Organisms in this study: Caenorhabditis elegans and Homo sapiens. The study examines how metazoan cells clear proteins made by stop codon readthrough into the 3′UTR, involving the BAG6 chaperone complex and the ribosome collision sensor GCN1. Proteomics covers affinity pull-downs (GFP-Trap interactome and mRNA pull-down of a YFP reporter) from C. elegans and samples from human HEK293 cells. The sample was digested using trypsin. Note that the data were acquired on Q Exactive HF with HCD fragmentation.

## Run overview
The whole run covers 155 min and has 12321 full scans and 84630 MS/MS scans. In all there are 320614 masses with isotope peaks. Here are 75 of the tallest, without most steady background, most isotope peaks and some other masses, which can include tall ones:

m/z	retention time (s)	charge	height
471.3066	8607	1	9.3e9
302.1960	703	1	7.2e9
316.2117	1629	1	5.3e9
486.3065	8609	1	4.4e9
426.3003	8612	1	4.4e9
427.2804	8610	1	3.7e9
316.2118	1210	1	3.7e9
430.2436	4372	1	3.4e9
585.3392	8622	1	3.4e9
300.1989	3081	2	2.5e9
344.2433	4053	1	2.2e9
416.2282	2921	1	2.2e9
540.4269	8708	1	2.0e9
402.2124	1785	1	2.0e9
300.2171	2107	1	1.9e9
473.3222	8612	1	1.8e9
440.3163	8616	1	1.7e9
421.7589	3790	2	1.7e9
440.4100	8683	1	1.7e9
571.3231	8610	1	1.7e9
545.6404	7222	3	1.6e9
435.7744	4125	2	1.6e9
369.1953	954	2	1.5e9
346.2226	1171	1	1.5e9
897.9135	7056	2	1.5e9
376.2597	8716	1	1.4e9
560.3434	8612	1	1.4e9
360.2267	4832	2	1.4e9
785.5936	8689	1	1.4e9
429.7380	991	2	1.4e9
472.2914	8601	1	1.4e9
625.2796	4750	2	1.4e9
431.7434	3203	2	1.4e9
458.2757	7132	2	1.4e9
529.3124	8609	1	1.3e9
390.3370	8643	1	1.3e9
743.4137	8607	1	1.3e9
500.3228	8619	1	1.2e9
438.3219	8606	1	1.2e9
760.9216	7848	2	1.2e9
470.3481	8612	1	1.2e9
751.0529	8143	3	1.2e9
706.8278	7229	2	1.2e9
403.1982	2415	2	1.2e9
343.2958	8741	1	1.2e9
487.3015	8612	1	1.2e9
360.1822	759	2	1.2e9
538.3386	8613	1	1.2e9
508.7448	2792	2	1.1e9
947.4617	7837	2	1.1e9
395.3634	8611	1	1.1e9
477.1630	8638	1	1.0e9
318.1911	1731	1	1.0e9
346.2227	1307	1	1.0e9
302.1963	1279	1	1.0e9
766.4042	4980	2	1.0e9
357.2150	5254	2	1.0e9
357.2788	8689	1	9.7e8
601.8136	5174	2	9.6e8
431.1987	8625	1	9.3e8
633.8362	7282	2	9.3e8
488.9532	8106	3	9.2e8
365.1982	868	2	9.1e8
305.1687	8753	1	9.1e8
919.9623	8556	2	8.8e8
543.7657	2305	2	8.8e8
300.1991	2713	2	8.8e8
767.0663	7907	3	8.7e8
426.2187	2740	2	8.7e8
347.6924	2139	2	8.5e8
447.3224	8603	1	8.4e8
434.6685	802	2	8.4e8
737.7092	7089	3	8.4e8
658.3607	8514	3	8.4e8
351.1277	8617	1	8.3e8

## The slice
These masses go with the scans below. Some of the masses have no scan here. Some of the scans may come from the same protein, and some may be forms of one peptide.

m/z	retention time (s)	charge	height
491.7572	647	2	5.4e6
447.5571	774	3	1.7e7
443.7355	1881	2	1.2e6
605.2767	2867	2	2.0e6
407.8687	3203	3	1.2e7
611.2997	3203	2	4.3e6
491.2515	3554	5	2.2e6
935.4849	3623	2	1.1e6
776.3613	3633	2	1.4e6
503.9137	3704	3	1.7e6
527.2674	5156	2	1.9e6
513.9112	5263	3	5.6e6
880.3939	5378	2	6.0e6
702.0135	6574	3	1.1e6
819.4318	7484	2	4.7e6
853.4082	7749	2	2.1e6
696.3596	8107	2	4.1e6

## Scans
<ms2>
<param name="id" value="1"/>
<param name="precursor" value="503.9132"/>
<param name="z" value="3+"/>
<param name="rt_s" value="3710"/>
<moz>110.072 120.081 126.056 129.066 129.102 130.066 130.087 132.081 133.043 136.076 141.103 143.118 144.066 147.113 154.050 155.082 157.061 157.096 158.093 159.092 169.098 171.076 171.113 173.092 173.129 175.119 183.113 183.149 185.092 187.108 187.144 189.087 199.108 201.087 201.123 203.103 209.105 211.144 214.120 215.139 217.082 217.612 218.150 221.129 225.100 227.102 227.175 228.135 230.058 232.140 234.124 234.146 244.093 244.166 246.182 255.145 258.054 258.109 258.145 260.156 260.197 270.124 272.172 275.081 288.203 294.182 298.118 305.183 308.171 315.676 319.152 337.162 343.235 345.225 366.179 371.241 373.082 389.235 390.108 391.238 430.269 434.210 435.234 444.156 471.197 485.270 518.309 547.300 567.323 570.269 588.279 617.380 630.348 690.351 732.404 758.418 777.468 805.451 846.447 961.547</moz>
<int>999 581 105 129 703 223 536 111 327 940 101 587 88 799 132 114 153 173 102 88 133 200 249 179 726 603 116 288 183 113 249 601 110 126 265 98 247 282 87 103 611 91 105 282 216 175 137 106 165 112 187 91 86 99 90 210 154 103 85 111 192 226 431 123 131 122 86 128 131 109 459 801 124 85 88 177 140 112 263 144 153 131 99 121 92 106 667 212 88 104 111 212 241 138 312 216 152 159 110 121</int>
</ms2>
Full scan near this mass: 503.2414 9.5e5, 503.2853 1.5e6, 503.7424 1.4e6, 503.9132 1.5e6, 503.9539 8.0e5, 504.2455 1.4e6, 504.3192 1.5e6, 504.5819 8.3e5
First choice: HSYTVYEPEVSAK, 0.98
Assigned peaks: 147.113 [y1 +K], 218.150 [y2 +A], 305.183 [y3 +S], 630.348 [y6 +PEV], 315.676 [y6 2+], 225.100 [b2 +HS], 588.279 [b5 +YTV], 129.102 [y1-H2O], 130.087 [y1-NH3], 201.123 [y2-NH3], 258.145 [y5-H2O 2+], 471.197 [b4-H2O], 570.269 [b5-H2O], 110.072 [Imm-H], 136.076 [Imm-Y]
Probably co-isolated: HAQPLPSPLHSPVK (3+, m/z 503.29): 209.105 [b2], 246.182 [y2], 337.162 [b3], 343.235 [y3], 430.269 [y4], 547.300 [b5], 567.323 [y5], 777.468 [y7], 961.547 [y9]

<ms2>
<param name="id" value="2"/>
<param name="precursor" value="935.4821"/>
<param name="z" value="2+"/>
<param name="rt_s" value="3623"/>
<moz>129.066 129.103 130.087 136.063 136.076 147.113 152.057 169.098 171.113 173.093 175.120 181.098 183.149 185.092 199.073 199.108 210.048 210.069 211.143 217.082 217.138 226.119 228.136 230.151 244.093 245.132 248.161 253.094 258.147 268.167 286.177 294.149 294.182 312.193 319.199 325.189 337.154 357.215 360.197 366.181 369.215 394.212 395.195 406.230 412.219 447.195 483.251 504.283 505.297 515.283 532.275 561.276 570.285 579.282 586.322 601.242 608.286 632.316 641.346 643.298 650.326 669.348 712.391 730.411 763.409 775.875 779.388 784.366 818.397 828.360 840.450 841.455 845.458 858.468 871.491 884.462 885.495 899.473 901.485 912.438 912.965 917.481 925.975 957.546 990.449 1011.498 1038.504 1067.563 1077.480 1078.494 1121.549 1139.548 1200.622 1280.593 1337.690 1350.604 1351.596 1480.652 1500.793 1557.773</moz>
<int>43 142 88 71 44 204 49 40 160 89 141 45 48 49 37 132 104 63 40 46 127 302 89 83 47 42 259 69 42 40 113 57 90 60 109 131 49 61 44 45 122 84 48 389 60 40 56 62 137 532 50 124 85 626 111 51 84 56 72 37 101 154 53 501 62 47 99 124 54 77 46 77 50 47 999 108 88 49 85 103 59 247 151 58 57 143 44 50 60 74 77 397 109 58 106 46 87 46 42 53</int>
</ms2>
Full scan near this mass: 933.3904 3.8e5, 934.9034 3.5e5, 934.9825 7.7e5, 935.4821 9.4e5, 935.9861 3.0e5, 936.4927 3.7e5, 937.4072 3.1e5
First choice: TPIGYHDQVQPQVSATK picked at isotope +1, 0.99
Assigned peaks: 147.113 [y1 +K], 248.161 [y2 +T], 319.199 [y3 +A], 406.230 [y4 +S], 505.297 [y5 +V], 730.411 [y7 +PQ], 858.468 [y8 +Q], 957.546 [y9 +V], 1200.622 [y11 +DQ], 1337.690 [y12 +H], 1557.773 [y14 +GY], 779.388 [y14 2+], 884.462 [y16 2+ +PI], 199.108 [b2 +TP], 312.193 [b3 +I], 369.215 [b4 +G], 532.275 [b5 +Y], 669.348 [b6 +H], 784.366 [b7 +D], 912.438 [b8 +Q], 1011.498 [b9 +V], 1139.548 [b10 +Q], 570.285 [b10 2+], 775.875 [b14 2+], 129.103 [y1-H2O], 130.087 [y1-NH3], 230.151 [y2-H2O], 712.391 [y7-H2O], 840.450 [y8-H2O], 841.455 [y8-NH3], 181.098 [b2-H2O], 294.182 [b3-H2O], 1121.549 [b10-H2O], 561.276 [b10-H2O 2+], 171.113 [a2], 504.283 [a5], 641.346 [a6], 925.975 [p-H2O 2+], 173.093 [int AT], 183.149 [int PI-CO], 211.143 [int PI], 226.119 [int QP], 228.136 [int QV], 244.093 [int DQ], 253.094 [int HD], 258.147 [int VSA], 268.167 [int PIG], 325.189 [int VQP], 412.219 [int PQVS], 136.076 [Imm-Y]

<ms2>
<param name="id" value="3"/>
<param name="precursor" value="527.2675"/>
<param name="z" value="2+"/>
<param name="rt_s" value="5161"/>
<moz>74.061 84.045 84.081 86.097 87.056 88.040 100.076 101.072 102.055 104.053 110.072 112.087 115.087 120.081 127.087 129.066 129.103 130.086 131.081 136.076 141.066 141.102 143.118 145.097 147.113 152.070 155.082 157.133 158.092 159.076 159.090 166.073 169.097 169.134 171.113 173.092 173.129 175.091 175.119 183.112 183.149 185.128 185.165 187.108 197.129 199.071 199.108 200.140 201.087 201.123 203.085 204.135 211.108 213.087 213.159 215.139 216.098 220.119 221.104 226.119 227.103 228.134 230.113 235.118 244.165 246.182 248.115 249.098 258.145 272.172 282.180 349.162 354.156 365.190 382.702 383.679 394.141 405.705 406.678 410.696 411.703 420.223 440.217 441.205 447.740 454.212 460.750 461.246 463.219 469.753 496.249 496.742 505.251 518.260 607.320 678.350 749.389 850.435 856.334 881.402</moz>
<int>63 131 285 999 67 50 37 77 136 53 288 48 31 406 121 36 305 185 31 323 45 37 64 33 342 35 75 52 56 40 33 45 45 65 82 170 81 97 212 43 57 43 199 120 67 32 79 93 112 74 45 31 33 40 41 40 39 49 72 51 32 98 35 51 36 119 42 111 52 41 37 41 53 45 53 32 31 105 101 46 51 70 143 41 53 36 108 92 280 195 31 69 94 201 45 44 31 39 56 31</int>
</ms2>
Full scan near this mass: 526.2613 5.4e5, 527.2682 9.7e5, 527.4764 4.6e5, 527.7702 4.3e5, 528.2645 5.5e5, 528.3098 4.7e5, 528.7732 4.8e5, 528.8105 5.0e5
First choice: AMTAAFLGDR picked at isotope +1, 0.55 or other, 0.45
Assigned peaks: 175.119 [y1 +R], 607.320 [y5], 678.350 [y6 +A], 749.389 [y7 +A], 850.435 [y8 +T], 203.085 [b2 +AM], 158.092 [y1-NH3], 175.091 [a2], 518.260 [p-NH3 2+], 74.061 [Imm-T], 86.097 [Imm-L/I], 88.040 [Imm-D], 104.053 [Imm-M], 112.087 [Imm-R-NH3], 120.081 [Imm-F]

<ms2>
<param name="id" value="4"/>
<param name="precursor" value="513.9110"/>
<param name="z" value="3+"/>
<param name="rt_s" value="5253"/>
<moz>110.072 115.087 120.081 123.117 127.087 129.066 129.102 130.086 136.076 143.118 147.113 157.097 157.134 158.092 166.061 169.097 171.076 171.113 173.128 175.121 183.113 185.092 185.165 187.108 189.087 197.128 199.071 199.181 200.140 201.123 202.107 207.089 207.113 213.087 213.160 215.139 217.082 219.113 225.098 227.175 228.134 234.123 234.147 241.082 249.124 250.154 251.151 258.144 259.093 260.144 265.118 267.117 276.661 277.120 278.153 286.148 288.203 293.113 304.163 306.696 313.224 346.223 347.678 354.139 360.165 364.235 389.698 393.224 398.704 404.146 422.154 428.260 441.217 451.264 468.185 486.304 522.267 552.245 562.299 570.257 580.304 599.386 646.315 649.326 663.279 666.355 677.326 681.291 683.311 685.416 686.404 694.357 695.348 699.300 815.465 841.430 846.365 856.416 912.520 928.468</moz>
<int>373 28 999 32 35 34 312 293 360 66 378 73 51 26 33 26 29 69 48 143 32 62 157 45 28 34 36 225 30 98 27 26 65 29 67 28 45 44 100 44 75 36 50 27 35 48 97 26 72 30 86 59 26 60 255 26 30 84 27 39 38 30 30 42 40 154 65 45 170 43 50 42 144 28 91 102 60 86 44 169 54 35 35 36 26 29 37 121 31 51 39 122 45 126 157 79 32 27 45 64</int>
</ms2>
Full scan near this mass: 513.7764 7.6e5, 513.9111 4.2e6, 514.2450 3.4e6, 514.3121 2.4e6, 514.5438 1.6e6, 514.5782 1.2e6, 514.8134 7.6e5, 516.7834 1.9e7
First choice: LIHSENFEEYMK, 0.99
Assigned peaks: 147.113 [y1 +K], 278.153 [y2 +M], 441.217 [y3 +Y], 570.257 [y4 +E], 699.300 [y5 +E], 846.365 [y6 +F], 227.175 [b2 +LI], 364.235 [b3 +H], 451.264 [b4 +S], 580.304 [b5 +E], 694.357 [b6 +N], 347.678 [b6 2+], 841.430 [b7 +F], 129.102 [y1-H2O], 130.086 [y1-NH3], 260.144 [y2-H2O], 552.245 [y4-H2O], 277.120 [y4-NH3 2+], 681.291 [y5-H2O], 346.223 [b3-H2O], 562.299 [b5-H2O], 677.326 [b6-NH3], 199.181 [a2], 666.355 [a6], 189.087 [int SE-CO], 199.071 [int SE-H2O], 207.089 [int HS-H2O], 217.082 [int SE], 225.098 [int HS], 241.082 [int EE-H2O], 251.151 [int IH], 259.093 [int EE], 265.118 [int EY-CO], 293.113 [int EY], 354.139 [int HSE], 404.146 [int EEY-H2O], 422.154 [int EEY], 468.185 [int HSEN], 110.072 [Imm-H], 120.081 [Imm-F], 136.076 [Imm-Y]

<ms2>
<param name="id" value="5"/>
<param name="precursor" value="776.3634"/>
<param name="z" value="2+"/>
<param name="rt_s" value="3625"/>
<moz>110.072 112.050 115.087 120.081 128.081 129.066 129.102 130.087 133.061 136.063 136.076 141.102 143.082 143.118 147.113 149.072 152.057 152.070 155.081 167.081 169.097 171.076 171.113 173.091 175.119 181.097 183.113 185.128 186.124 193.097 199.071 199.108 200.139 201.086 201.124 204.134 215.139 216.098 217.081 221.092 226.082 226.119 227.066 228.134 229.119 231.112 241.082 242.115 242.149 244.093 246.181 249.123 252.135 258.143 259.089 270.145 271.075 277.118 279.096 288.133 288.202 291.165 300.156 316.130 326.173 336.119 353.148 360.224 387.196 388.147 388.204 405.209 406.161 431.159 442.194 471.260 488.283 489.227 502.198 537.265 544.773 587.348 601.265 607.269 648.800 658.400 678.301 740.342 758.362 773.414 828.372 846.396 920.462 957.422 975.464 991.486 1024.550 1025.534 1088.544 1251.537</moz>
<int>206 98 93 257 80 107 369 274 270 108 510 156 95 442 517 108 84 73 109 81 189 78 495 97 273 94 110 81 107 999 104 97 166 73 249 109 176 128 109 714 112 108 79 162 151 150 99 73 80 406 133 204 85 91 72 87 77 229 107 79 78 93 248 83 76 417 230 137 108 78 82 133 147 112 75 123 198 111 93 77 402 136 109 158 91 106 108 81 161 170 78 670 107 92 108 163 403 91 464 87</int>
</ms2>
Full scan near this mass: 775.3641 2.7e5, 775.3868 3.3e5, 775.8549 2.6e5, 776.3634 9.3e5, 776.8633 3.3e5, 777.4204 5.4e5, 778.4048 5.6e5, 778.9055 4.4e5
First choice: GYDQPAM(ox)DAVQNVK, 0.99
Assigned peaks: 147.113 [y1 +K], 246.181 [y2 +V], 360.224 [y3 +N], 488.283 [y4 +Q], 587.348 [y5 +V], 773.414 [y7 +DA], 991.486 [y9 +AM(ox)], 1088.544 [y10 +P], 544.773 [y10 2+], 221.092 [b2 +GY], 336.119 [b3 +D], 129.102 [y1-H2O], 130.087 [y1-NH3], 471.260 [y4-NH3], 193.097 [a2], 316.130 [int PAM(ox)], 431.159 [int PAM(ox)D], 502.198 [int PAM(ox)DA], 601.265 [int PAM(ox)DAV], 136.076 [Imm-Y]

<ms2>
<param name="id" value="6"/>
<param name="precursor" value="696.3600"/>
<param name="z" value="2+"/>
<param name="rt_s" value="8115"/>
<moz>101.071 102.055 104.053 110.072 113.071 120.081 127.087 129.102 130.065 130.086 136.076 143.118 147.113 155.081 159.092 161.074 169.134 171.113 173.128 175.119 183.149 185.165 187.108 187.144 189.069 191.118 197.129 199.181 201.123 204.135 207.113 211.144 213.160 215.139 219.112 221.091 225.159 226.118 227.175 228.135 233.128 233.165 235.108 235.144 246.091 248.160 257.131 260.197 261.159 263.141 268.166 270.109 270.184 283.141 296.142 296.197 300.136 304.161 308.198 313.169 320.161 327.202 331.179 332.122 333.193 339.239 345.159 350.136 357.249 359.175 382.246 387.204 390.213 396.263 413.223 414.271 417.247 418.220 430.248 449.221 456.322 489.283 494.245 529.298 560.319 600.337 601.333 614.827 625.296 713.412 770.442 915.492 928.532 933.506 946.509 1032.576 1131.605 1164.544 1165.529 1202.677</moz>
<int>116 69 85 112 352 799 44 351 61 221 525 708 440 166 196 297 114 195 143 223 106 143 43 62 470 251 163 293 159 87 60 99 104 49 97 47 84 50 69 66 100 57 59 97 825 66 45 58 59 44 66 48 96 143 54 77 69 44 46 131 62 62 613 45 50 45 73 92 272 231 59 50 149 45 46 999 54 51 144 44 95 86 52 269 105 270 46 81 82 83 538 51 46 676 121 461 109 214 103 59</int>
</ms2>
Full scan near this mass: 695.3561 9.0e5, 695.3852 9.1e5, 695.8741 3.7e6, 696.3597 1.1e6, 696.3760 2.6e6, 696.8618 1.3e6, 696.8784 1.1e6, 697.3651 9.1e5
First choice: YPGQSWIAVGWK, 0.90
Assigned peaks: 147.113 [y1 +K], 333.193 [y2 +W], 390.213 [y3 +G], 489.283 [y4 +V], 560.319 [y5 +A], 430.248 [y7 2+ +WI], 946.509 [y8 +S], 1131.605 [y10 +GQ], 614.827 [y11 2+ +P], 129.102 [y1-H2O], 130.086 [y1-NH3], 300.136 [b3-H2O], 233.128 [a2], 101.071 [Imm-Q], 136.076 [Imm-Y], 159.092 [Imm-W]
Probably co-isolated: GMGIVYGLADGPLK (2+, m/z 695.87): 189.069 [b2], 246.091 [b3], 260.197 [y2], 357.249 [y3], 359.175 [b4], 414.271 [y4], 529.298 [y5], 600.337 [y6], 770.442 [y8], 933.506 [y9], 1032.576 [y10], 1202.677 [y12]

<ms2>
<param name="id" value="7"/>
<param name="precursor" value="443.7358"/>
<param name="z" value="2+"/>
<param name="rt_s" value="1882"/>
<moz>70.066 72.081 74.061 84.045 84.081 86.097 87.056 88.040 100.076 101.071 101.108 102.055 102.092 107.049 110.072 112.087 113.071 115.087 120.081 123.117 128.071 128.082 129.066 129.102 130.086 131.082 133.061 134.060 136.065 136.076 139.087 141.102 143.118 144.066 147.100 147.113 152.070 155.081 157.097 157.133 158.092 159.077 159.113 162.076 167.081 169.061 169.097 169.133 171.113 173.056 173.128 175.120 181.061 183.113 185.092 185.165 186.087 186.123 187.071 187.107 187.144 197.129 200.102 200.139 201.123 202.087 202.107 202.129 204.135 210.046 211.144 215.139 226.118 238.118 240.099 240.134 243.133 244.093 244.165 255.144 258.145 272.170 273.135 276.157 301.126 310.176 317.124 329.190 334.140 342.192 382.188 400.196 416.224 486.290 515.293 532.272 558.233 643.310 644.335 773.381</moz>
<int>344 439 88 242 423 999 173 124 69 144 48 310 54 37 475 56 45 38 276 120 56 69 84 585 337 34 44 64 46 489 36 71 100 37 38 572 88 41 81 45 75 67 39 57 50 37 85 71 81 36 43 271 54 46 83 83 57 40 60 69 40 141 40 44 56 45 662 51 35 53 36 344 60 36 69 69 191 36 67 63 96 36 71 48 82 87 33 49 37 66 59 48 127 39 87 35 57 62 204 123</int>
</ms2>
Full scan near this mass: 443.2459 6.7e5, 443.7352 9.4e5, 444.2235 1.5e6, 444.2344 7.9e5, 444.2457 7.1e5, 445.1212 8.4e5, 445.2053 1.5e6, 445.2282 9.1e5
First choice: LEEVSGPR, 0.99
Assigned peaks: 175.120 [y1 +R], 272.170 [y2 +P], 329.190 [y3 +G], 416.224 [y4 +S], 515.293 [y5 +V], 644.335 [y6 +E], 773.381 [y7 +E], 243.133 [b2 +LE], 158.092 [y1-NH3], 255.144 [y2-NH3], 200.102 [y4-NH3 2+], 215.139 [a2], 70.066 [Imm-P], 72.081 [Imm-V], 84.045 [Imm-E-H2O], 86.097 [Imm-L/I], 102.055 [Imm-E], 112.087 [Imm-R-NH3]

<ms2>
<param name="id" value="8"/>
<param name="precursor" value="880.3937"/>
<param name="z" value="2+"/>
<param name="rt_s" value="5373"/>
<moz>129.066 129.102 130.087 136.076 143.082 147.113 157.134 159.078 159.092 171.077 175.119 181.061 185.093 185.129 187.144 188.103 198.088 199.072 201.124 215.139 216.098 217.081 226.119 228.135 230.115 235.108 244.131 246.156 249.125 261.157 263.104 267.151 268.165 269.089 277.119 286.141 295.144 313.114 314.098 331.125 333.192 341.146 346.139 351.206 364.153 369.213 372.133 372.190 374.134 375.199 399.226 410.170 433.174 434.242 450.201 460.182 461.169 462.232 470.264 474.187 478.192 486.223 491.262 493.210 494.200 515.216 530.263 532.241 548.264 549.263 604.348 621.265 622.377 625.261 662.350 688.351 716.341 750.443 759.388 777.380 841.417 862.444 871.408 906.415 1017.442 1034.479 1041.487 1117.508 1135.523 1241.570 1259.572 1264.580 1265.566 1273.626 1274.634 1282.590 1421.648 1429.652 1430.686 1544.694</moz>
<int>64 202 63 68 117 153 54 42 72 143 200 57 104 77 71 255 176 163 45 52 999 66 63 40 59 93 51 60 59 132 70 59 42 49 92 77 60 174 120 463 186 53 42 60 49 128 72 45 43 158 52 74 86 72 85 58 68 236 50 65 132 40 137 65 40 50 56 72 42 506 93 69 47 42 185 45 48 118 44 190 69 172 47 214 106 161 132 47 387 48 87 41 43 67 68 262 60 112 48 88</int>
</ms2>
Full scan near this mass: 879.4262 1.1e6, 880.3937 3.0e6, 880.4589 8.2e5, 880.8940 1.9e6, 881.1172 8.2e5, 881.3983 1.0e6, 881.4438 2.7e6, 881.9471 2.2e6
First choice: NTDFFTQEDISSNNK, 0.99
Assigned peaks: 147.113 [y1 +K], 261.157 [y2 +N], 375.199 [y3 +N], 462.232 [y4 +S], 549.263 [y5 +S], 662.350 [y6 +I], 777.380 [y7 +D], 906.415 [y8 +E], 1034.479 [y9 +Q], 1135.523 [y10 +T], 1282.590 [y11 +F], 1429.652 [y12 +F], 1544.694 [y13 +D], 216.098 [b2 +NT], 331.125 [b3 +D], 478.192 [b4 +F], 625.261 [b5 +F], 129.102 [y1-H2O], 130.087 [y1-NH3], 244.131 [y2-NH3], 532.241 [y5-NH3], 1017.442 [y9-NH3], 1117.508 [y10-H2O], 1264.580 [y11-H2O], 1265.566 [y11-NH3], 198.088 [b2-H2O], 199.072 [b2-NH3], 313.114 [b3-H2O], 314.098 [b3-NH3], 460.182 [b4-H2O], 461.169 [b4-NH3], 188.103 [a2], 450.201 [a4], 201.124 [int IS], 217.081 [int TD], 230.115 [int TQ], 235.108 [int DF-CO], 249.125 [int FT], 263.104 [int DF], 267.151 [int FF-CO], 295.144 [int FF], 346.139 [int TDF-H2O], 364.153 [int TDF], 410.170 [int DFF], 474.187 [int TQED], 486.223 [int QEDI]

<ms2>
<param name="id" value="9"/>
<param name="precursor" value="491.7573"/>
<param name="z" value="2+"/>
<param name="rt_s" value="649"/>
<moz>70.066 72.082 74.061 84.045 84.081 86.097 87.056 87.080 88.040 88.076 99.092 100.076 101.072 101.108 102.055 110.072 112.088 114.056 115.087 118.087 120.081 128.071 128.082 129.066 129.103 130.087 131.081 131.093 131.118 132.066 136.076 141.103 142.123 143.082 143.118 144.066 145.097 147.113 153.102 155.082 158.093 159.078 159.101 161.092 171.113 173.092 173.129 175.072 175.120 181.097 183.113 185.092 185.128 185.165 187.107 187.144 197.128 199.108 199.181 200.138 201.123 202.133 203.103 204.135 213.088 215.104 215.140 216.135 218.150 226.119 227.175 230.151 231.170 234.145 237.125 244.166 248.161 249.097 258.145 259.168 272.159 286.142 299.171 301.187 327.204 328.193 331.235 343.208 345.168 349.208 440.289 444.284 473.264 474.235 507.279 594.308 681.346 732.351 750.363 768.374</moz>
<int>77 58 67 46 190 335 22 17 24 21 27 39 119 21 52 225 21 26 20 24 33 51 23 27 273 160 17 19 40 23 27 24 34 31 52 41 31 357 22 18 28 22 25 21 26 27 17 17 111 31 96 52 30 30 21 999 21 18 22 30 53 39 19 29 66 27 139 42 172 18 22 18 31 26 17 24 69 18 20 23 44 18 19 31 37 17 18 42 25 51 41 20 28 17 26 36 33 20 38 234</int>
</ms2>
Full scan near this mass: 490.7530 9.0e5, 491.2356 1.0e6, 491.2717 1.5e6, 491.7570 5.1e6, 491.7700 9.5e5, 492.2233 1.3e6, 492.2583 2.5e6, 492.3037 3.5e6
First choice: TISSSGTTTK, 0.99
Assigned peaks: 147.113 [y1 +K], 248.161 [y2 +T], 349.208 [y3 +T], 507.279 [y5 +GT], 594.308 [y6 +S], 681.346 [y7 +S], 768.374 [y8 +S], 215.140 [b2 +TI], 129.103 [y1-H2O], 130.087 [y1-NH3], 230.151 [y2-H2O], 750.363 [y8-H2O], 197.128 [b2-H2O], 74.061 [a1], 187.144 [a2], 131.081 [int GT-CO], 159.078 [int GT], 173.129 [int IS-CO], 175.072 [int SS], 183.113 [int IS-H2O], 185.092 [int TT-H2O], 201.123 [int IS], 203.103 [int TT], 84.081 [Imm-K-NH3], 86.097 [Imm-L/I], 101.108 [Imm-K]

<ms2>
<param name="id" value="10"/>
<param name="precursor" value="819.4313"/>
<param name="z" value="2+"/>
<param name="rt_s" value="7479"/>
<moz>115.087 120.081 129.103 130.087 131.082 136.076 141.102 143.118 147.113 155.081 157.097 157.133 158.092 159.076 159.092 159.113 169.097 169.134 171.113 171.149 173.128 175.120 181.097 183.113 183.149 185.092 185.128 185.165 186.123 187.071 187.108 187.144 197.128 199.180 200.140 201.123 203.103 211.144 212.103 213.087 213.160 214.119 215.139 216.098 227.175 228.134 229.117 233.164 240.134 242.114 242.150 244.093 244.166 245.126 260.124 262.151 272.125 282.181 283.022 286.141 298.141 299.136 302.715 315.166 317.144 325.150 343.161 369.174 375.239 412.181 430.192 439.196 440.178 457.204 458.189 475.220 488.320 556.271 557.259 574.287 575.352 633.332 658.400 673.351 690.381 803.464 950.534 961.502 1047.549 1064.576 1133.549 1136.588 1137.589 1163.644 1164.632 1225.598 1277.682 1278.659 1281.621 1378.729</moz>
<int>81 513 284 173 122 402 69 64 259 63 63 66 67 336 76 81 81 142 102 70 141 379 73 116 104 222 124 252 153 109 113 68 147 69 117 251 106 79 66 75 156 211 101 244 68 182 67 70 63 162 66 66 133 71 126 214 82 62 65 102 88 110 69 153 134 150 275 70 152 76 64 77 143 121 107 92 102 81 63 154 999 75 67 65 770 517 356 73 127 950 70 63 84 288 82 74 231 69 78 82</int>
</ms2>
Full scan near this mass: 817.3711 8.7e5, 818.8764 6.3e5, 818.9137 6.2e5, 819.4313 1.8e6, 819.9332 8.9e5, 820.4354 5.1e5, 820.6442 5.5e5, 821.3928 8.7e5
First choice: SATTNVNFLN(deam)SIISR, 0.99
Assigned peaks: 175.120 [y1 +R], 262.151 [y2 +S], 375.239 [y3 +I], 488.320 [y4 +I], 575.352 [y5 +S], 690.381 [y6 +N(deam)], 803.464 [y7 +L], 950.534 [y8 +F], 1064.576 [y9 +N], 1163.644 [y10 +V], 1277.682 [y11 +N], 1378.729 [y12 +T], 159.076 [b2 +SA], 260.124 [b3 +T], 475.220 [b5 +TN], 574.287 [b6 +V], 158.092 [y1-NH3], 245.126 [y2-NH3], 673.351 [y6-NH3], 1047.549 [y9-NH3], 242.114 [b3-H2O], 343.161 [b4-H2O], 457.204 [b5-H2O], 458.189 [b5-NH3], 556.271 [b6-H2O], 557.259 [b6-NH3], 131.082 [a2], 173.128 [int SI-CO], 183.113 [int SI-H2O], 185.092 [int TT-H2O], 186.123 [int NV-CO], 199.180 [int II-CO], 201.123 [int SI], 203.103 [int TT], 214.119 [int NV], 216.098 [int TN], 227.175 [int II], 229.117 [int LN(deam)], 299.136 [int TTN-H2O], 315.166 [int TNV], 317.144 [int TTN], 120.081 [Imm-F]

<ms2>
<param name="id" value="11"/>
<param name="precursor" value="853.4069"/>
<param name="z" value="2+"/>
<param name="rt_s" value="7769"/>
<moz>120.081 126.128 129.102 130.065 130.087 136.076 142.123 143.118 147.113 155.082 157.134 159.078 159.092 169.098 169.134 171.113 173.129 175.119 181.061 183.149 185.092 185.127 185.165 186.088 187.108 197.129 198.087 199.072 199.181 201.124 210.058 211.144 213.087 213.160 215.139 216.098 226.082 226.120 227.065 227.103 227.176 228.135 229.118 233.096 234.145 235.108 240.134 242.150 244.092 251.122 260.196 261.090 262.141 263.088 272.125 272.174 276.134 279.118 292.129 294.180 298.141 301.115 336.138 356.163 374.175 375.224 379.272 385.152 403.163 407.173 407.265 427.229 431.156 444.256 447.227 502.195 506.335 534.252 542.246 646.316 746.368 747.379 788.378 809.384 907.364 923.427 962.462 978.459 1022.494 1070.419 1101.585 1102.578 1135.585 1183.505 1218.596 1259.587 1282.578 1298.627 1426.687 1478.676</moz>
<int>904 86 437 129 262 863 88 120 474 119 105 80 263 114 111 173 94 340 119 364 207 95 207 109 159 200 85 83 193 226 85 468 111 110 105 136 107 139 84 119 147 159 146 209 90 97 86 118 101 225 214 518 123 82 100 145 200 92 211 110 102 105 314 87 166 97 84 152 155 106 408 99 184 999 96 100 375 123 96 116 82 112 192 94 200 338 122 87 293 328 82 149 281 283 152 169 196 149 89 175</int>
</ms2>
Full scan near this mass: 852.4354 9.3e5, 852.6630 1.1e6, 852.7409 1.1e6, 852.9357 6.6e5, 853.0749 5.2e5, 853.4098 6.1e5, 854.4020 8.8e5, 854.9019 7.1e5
First choice: MFGAYLVNYSDPATR picked at isotope +1, 0.99
Assigned peaks: 175.119 [y1 +R], 444.256 [y4 +PAT], 646.316 [y6 +SD], 809.384 [y7 +Y], 923.427 [y8 +N], 1022.494 [y9 +V], 1135.585 [y10 +L], 1298.627 [y11 +Y], 1426.687 [y13 +GA], 279.118 [b2 +MF], 336.138 [b3 +G], 407.173 [b4 +A], 427.229 [y4-NH3], 251.122 [a2], 276.134 [int FGA], 292.129 [int GAY], 120.081 [Imm-F], 136.076 [Imm-Y]

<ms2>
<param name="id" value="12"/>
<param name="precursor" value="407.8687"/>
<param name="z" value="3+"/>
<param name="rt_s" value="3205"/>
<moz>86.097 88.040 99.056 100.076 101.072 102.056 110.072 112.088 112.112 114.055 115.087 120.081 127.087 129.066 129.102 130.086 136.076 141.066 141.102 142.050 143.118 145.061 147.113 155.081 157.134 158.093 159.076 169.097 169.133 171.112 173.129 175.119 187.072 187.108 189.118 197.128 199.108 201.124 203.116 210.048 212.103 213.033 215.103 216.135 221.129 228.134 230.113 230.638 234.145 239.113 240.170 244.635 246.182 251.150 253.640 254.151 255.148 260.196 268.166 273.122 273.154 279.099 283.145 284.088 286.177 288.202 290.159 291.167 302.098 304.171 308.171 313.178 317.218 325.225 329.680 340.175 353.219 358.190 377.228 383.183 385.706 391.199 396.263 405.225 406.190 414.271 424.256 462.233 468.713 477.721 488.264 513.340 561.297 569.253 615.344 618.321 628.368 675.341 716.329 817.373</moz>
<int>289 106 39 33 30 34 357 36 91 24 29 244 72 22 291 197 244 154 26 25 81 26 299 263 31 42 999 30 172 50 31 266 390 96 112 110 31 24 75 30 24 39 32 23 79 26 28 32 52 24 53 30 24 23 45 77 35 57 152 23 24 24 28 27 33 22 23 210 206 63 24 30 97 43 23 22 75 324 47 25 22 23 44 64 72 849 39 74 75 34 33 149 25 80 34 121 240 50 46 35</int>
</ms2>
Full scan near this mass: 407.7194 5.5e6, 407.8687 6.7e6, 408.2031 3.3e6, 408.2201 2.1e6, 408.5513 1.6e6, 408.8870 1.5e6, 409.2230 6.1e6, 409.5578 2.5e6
First choice: PGIHTFYDGSK, 0.99
Assigned peaks: 147.113 [y1 +K], 234.145 [y2 +S], 291.167 [y3 +G], 406.190 [y4 +D], 569.253 [y5 +Y], 716.329 [y6 +F], 817.373 [y7 +T], 477.721 [y8 2+ +H], 155.081 [b2 +PG], 268.166 [b3 +I], 405.225 [b4 +H], 203.116 [b4 2+], 253.640 [b5 2+ +T], 129.102 [y1-H2O], 130.086 [y1-NH3], 216.135 [y2-H2O], 273.154 [y3-H2O], 468.713 [y8-H2O 2+], 488.264 [b5-H2O], 244.635 [b5-H2O 2+], 127.087 [a2], 240.170 [a3], 377.228 [a4], 308.171 [int GIH], 86.097 [Imm-L/I], 88.040 [Imm-D], 110.072 [Imm-H], 120.081 [Imm-F], 136.076 [Imm-Y]
Probably co-isolated: DADVPGLK (2+, m/z 407.72): 187.072 [b2], 260.196 [y2], 302.098 [b3], 317.218 [y3], 414.271 [y4], 513.340 [y5], 628.368 [y6]

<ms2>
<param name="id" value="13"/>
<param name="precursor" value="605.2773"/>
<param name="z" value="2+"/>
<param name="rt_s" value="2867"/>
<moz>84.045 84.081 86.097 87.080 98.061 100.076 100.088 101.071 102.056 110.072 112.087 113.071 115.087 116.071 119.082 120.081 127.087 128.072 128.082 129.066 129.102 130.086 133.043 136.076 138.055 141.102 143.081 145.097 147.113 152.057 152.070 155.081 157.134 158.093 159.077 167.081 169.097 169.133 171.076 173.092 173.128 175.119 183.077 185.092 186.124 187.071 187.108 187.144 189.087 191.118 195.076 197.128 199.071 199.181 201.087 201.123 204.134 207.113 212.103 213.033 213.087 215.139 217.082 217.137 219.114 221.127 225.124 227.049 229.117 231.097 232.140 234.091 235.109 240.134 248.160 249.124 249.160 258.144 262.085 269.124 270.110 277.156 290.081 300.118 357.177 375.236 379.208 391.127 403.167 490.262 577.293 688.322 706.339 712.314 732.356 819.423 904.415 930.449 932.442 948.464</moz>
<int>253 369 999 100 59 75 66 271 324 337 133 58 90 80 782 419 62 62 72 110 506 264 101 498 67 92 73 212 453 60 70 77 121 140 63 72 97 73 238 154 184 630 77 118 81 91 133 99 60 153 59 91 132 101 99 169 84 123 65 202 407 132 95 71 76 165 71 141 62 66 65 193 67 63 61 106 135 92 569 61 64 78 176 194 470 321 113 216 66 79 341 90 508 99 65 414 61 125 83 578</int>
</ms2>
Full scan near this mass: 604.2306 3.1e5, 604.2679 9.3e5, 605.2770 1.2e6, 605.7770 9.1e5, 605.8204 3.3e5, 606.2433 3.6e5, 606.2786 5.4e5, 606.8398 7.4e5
First choice: TC(cam)ELESDSIR, 0.99
Assigned peaks: 175.119 [y1 +R], 375.236 [y3 +SI], 490.262 [y4 +D], 577.293 [y5 +S], 706.339 [y6 +E], 819.423 [y7 +L], 948.464 [y8 +E], 262.085 [b2 +TC(cam)], 391.127 [b3 +E], 158.093 [y1-NH3], 688.322 [y6-H2O], 930.449 [y8-H2O], 234.091 [a2], 403.167 [int C(cam)EL], 84.045 [Imm-E-H2O], 86.097 [Imm-L/I], 102.056 [Imm-E], 112.087 [Imm-R-NH3], 133.043 [Imm-C(cam)]

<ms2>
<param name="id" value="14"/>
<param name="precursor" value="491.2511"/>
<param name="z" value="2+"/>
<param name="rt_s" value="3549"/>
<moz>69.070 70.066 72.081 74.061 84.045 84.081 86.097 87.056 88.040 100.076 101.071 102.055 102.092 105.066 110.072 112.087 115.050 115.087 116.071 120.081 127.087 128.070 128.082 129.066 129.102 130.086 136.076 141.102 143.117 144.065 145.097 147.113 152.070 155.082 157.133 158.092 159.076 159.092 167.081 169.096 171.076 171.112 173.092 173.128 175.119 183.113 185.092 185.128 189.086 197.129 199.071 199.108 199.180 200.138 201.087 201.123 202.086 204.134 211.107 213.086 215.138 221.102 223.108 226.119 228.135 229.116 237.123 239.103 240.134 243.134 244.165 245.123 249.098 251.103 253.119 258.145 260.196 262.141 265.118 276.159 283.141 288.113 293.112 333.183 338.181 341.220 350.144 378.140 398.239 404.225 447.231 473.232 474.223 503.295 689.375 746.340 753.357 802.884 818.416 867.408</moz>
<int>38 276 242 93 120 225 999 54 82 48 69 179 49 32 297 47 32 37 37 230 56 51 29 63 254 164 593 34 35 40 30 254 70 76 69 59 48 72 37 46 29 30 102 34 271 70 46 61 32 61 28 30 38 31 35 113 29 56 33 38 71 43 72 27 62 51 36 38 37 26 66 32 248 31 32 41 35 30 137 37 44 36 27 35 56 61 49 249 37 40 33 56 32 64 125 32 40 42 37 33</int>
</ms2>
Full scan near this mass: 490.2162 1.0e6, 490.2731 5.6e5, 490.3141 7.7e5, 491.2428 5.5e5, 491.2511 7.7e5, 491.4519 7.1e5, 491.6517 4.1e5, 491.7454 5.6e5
First choice: unassigned

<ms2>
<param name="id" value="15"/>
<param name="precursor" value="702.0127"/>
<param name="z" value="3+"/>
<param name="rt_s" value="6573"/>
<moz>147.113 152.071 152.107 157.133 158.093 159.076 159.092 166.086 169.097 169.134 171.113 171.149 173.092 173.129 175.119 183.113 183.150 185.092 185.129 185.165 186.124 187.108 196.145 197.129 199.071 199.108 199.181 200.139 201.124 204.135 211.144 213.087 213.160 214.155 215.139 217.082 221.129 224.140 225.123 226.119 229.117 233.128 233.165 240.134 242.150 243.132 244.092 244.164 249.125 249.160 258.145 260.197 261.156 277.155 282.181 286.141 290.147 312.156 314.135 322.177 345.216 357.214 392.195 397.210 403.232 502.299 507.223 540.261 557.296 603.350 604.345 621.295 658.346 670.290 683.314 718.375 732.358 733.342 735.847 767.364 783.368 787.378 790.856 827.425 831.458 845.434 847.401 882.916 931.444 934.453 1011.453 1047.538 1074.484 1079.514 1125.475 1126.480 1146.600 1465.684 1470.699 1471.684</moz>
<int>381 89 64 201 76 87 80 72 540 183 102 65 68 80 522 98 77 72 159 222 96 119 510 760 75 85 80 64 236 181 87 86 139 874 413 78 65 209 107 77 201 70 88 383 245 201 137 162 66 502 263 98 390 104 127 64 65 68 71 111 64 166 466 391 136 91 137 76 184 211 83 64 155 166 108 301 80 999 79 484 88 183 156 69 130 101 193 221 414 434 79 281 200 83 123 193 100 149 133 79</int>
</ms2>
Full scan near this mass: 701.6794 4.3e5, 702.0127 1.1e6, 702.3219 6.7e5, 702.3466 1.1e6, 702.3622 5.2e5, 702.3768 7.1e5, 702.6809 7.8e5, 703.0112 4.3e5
First choice: QLPAIDPADRQDIYDMGGK picked at isotope +1, 0.99
Assigned peaks: 147.113 [y1 +K], 204.135 [y2 +G], 261.156 [y3 +G], 392.195 [y4 +M], 507.223 [y5 +D], 670.290 [y6 +Y], 783.368 [y7 +I], 1465.684 [y13], 733.342 [y13 2+], 790.856 [y14 2+ +D], 847.401 [y15 2+ +I], 882.916 [y16 2+ +A], 931.444 [y17 2+ +P], 621.295 [y17 3+], 242.150 [b2 +QL], 186.124 [y2-H2O], 187.108 [y2-NH3], 224.140 [b2-H2O], 225.123 [b2-NH3], 322.177 [b3-NH3], 718.375 [b7-NH3], 214.155 [a2], 282.181 [int LPA], 397.210 [int PAID], 683.314 [int PADRQD]

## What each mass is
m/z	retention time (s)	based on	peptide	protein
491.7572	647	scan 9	TISSSGTTTK	C09F9.2
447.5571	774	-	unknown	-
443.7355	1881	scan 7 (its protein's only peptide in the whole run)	LEEVSGPR	rif-1.1 (rests on one peptide)
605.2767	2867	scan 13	TC(cam)ELESDSIR	C09F9.2
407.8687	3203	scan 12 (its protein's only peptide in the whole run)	PGIHTFYDGSK	mboa-3 (rests on one peptide)
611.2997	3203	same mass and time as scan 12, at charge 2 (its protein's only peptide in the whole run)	PGIHTFYDGSK	mboa-3 (rests on one peptide)
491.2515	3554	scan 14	unknown	-
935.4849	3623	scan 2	TPIGYHDQVQPQVSATK picked at isotope +1	C09F9.2
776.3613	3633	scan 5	GYDQPAM(ox)DAVQNVK	C09F9.2
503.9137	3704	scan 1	HSYTVYEPEVSAK	C09F9.2
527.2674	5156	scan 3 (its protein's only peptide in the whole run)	AMTAAFLGDR picked at isotope +1 (uncertain)	ints-8, if the peptide is right (rests on one peptide)
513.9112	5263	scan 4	LIHSENFEEYMK	lbp-6
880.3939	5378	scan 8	NTDFFTQEDISSNNK	lys-1
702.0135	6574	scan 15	QLPAIDPADRQDIYDMGGK picked at isotope +1	C09F9.2
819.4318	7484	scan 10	SATTNVNFLN(deam)SIISR	lys-1
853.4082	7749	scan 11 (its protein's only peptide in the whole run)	MFGAYLVNYSDPATR picked at isotope +1	ints-8 (rests on one peptide)
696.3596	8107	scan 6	YPGQSWIAVGWK	C09F9.2

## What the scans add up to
- Scans 1, 2, 5, 6, 9, 13 and 15: 7 peptides of EGF-like domain-containing protein (C09F9.2, O62055). These scans cover residues 216-225, 260-271, 656-669, 842-860, 913-929, 1311-1320 and 1330-1342 of its 1642 residues.
- Scans 8 and 10: 2 peptides of Lysozyme-like protein 1 (lys-1, O62415). These scans cover residues 164-178 and 274-288 of its 298 residues.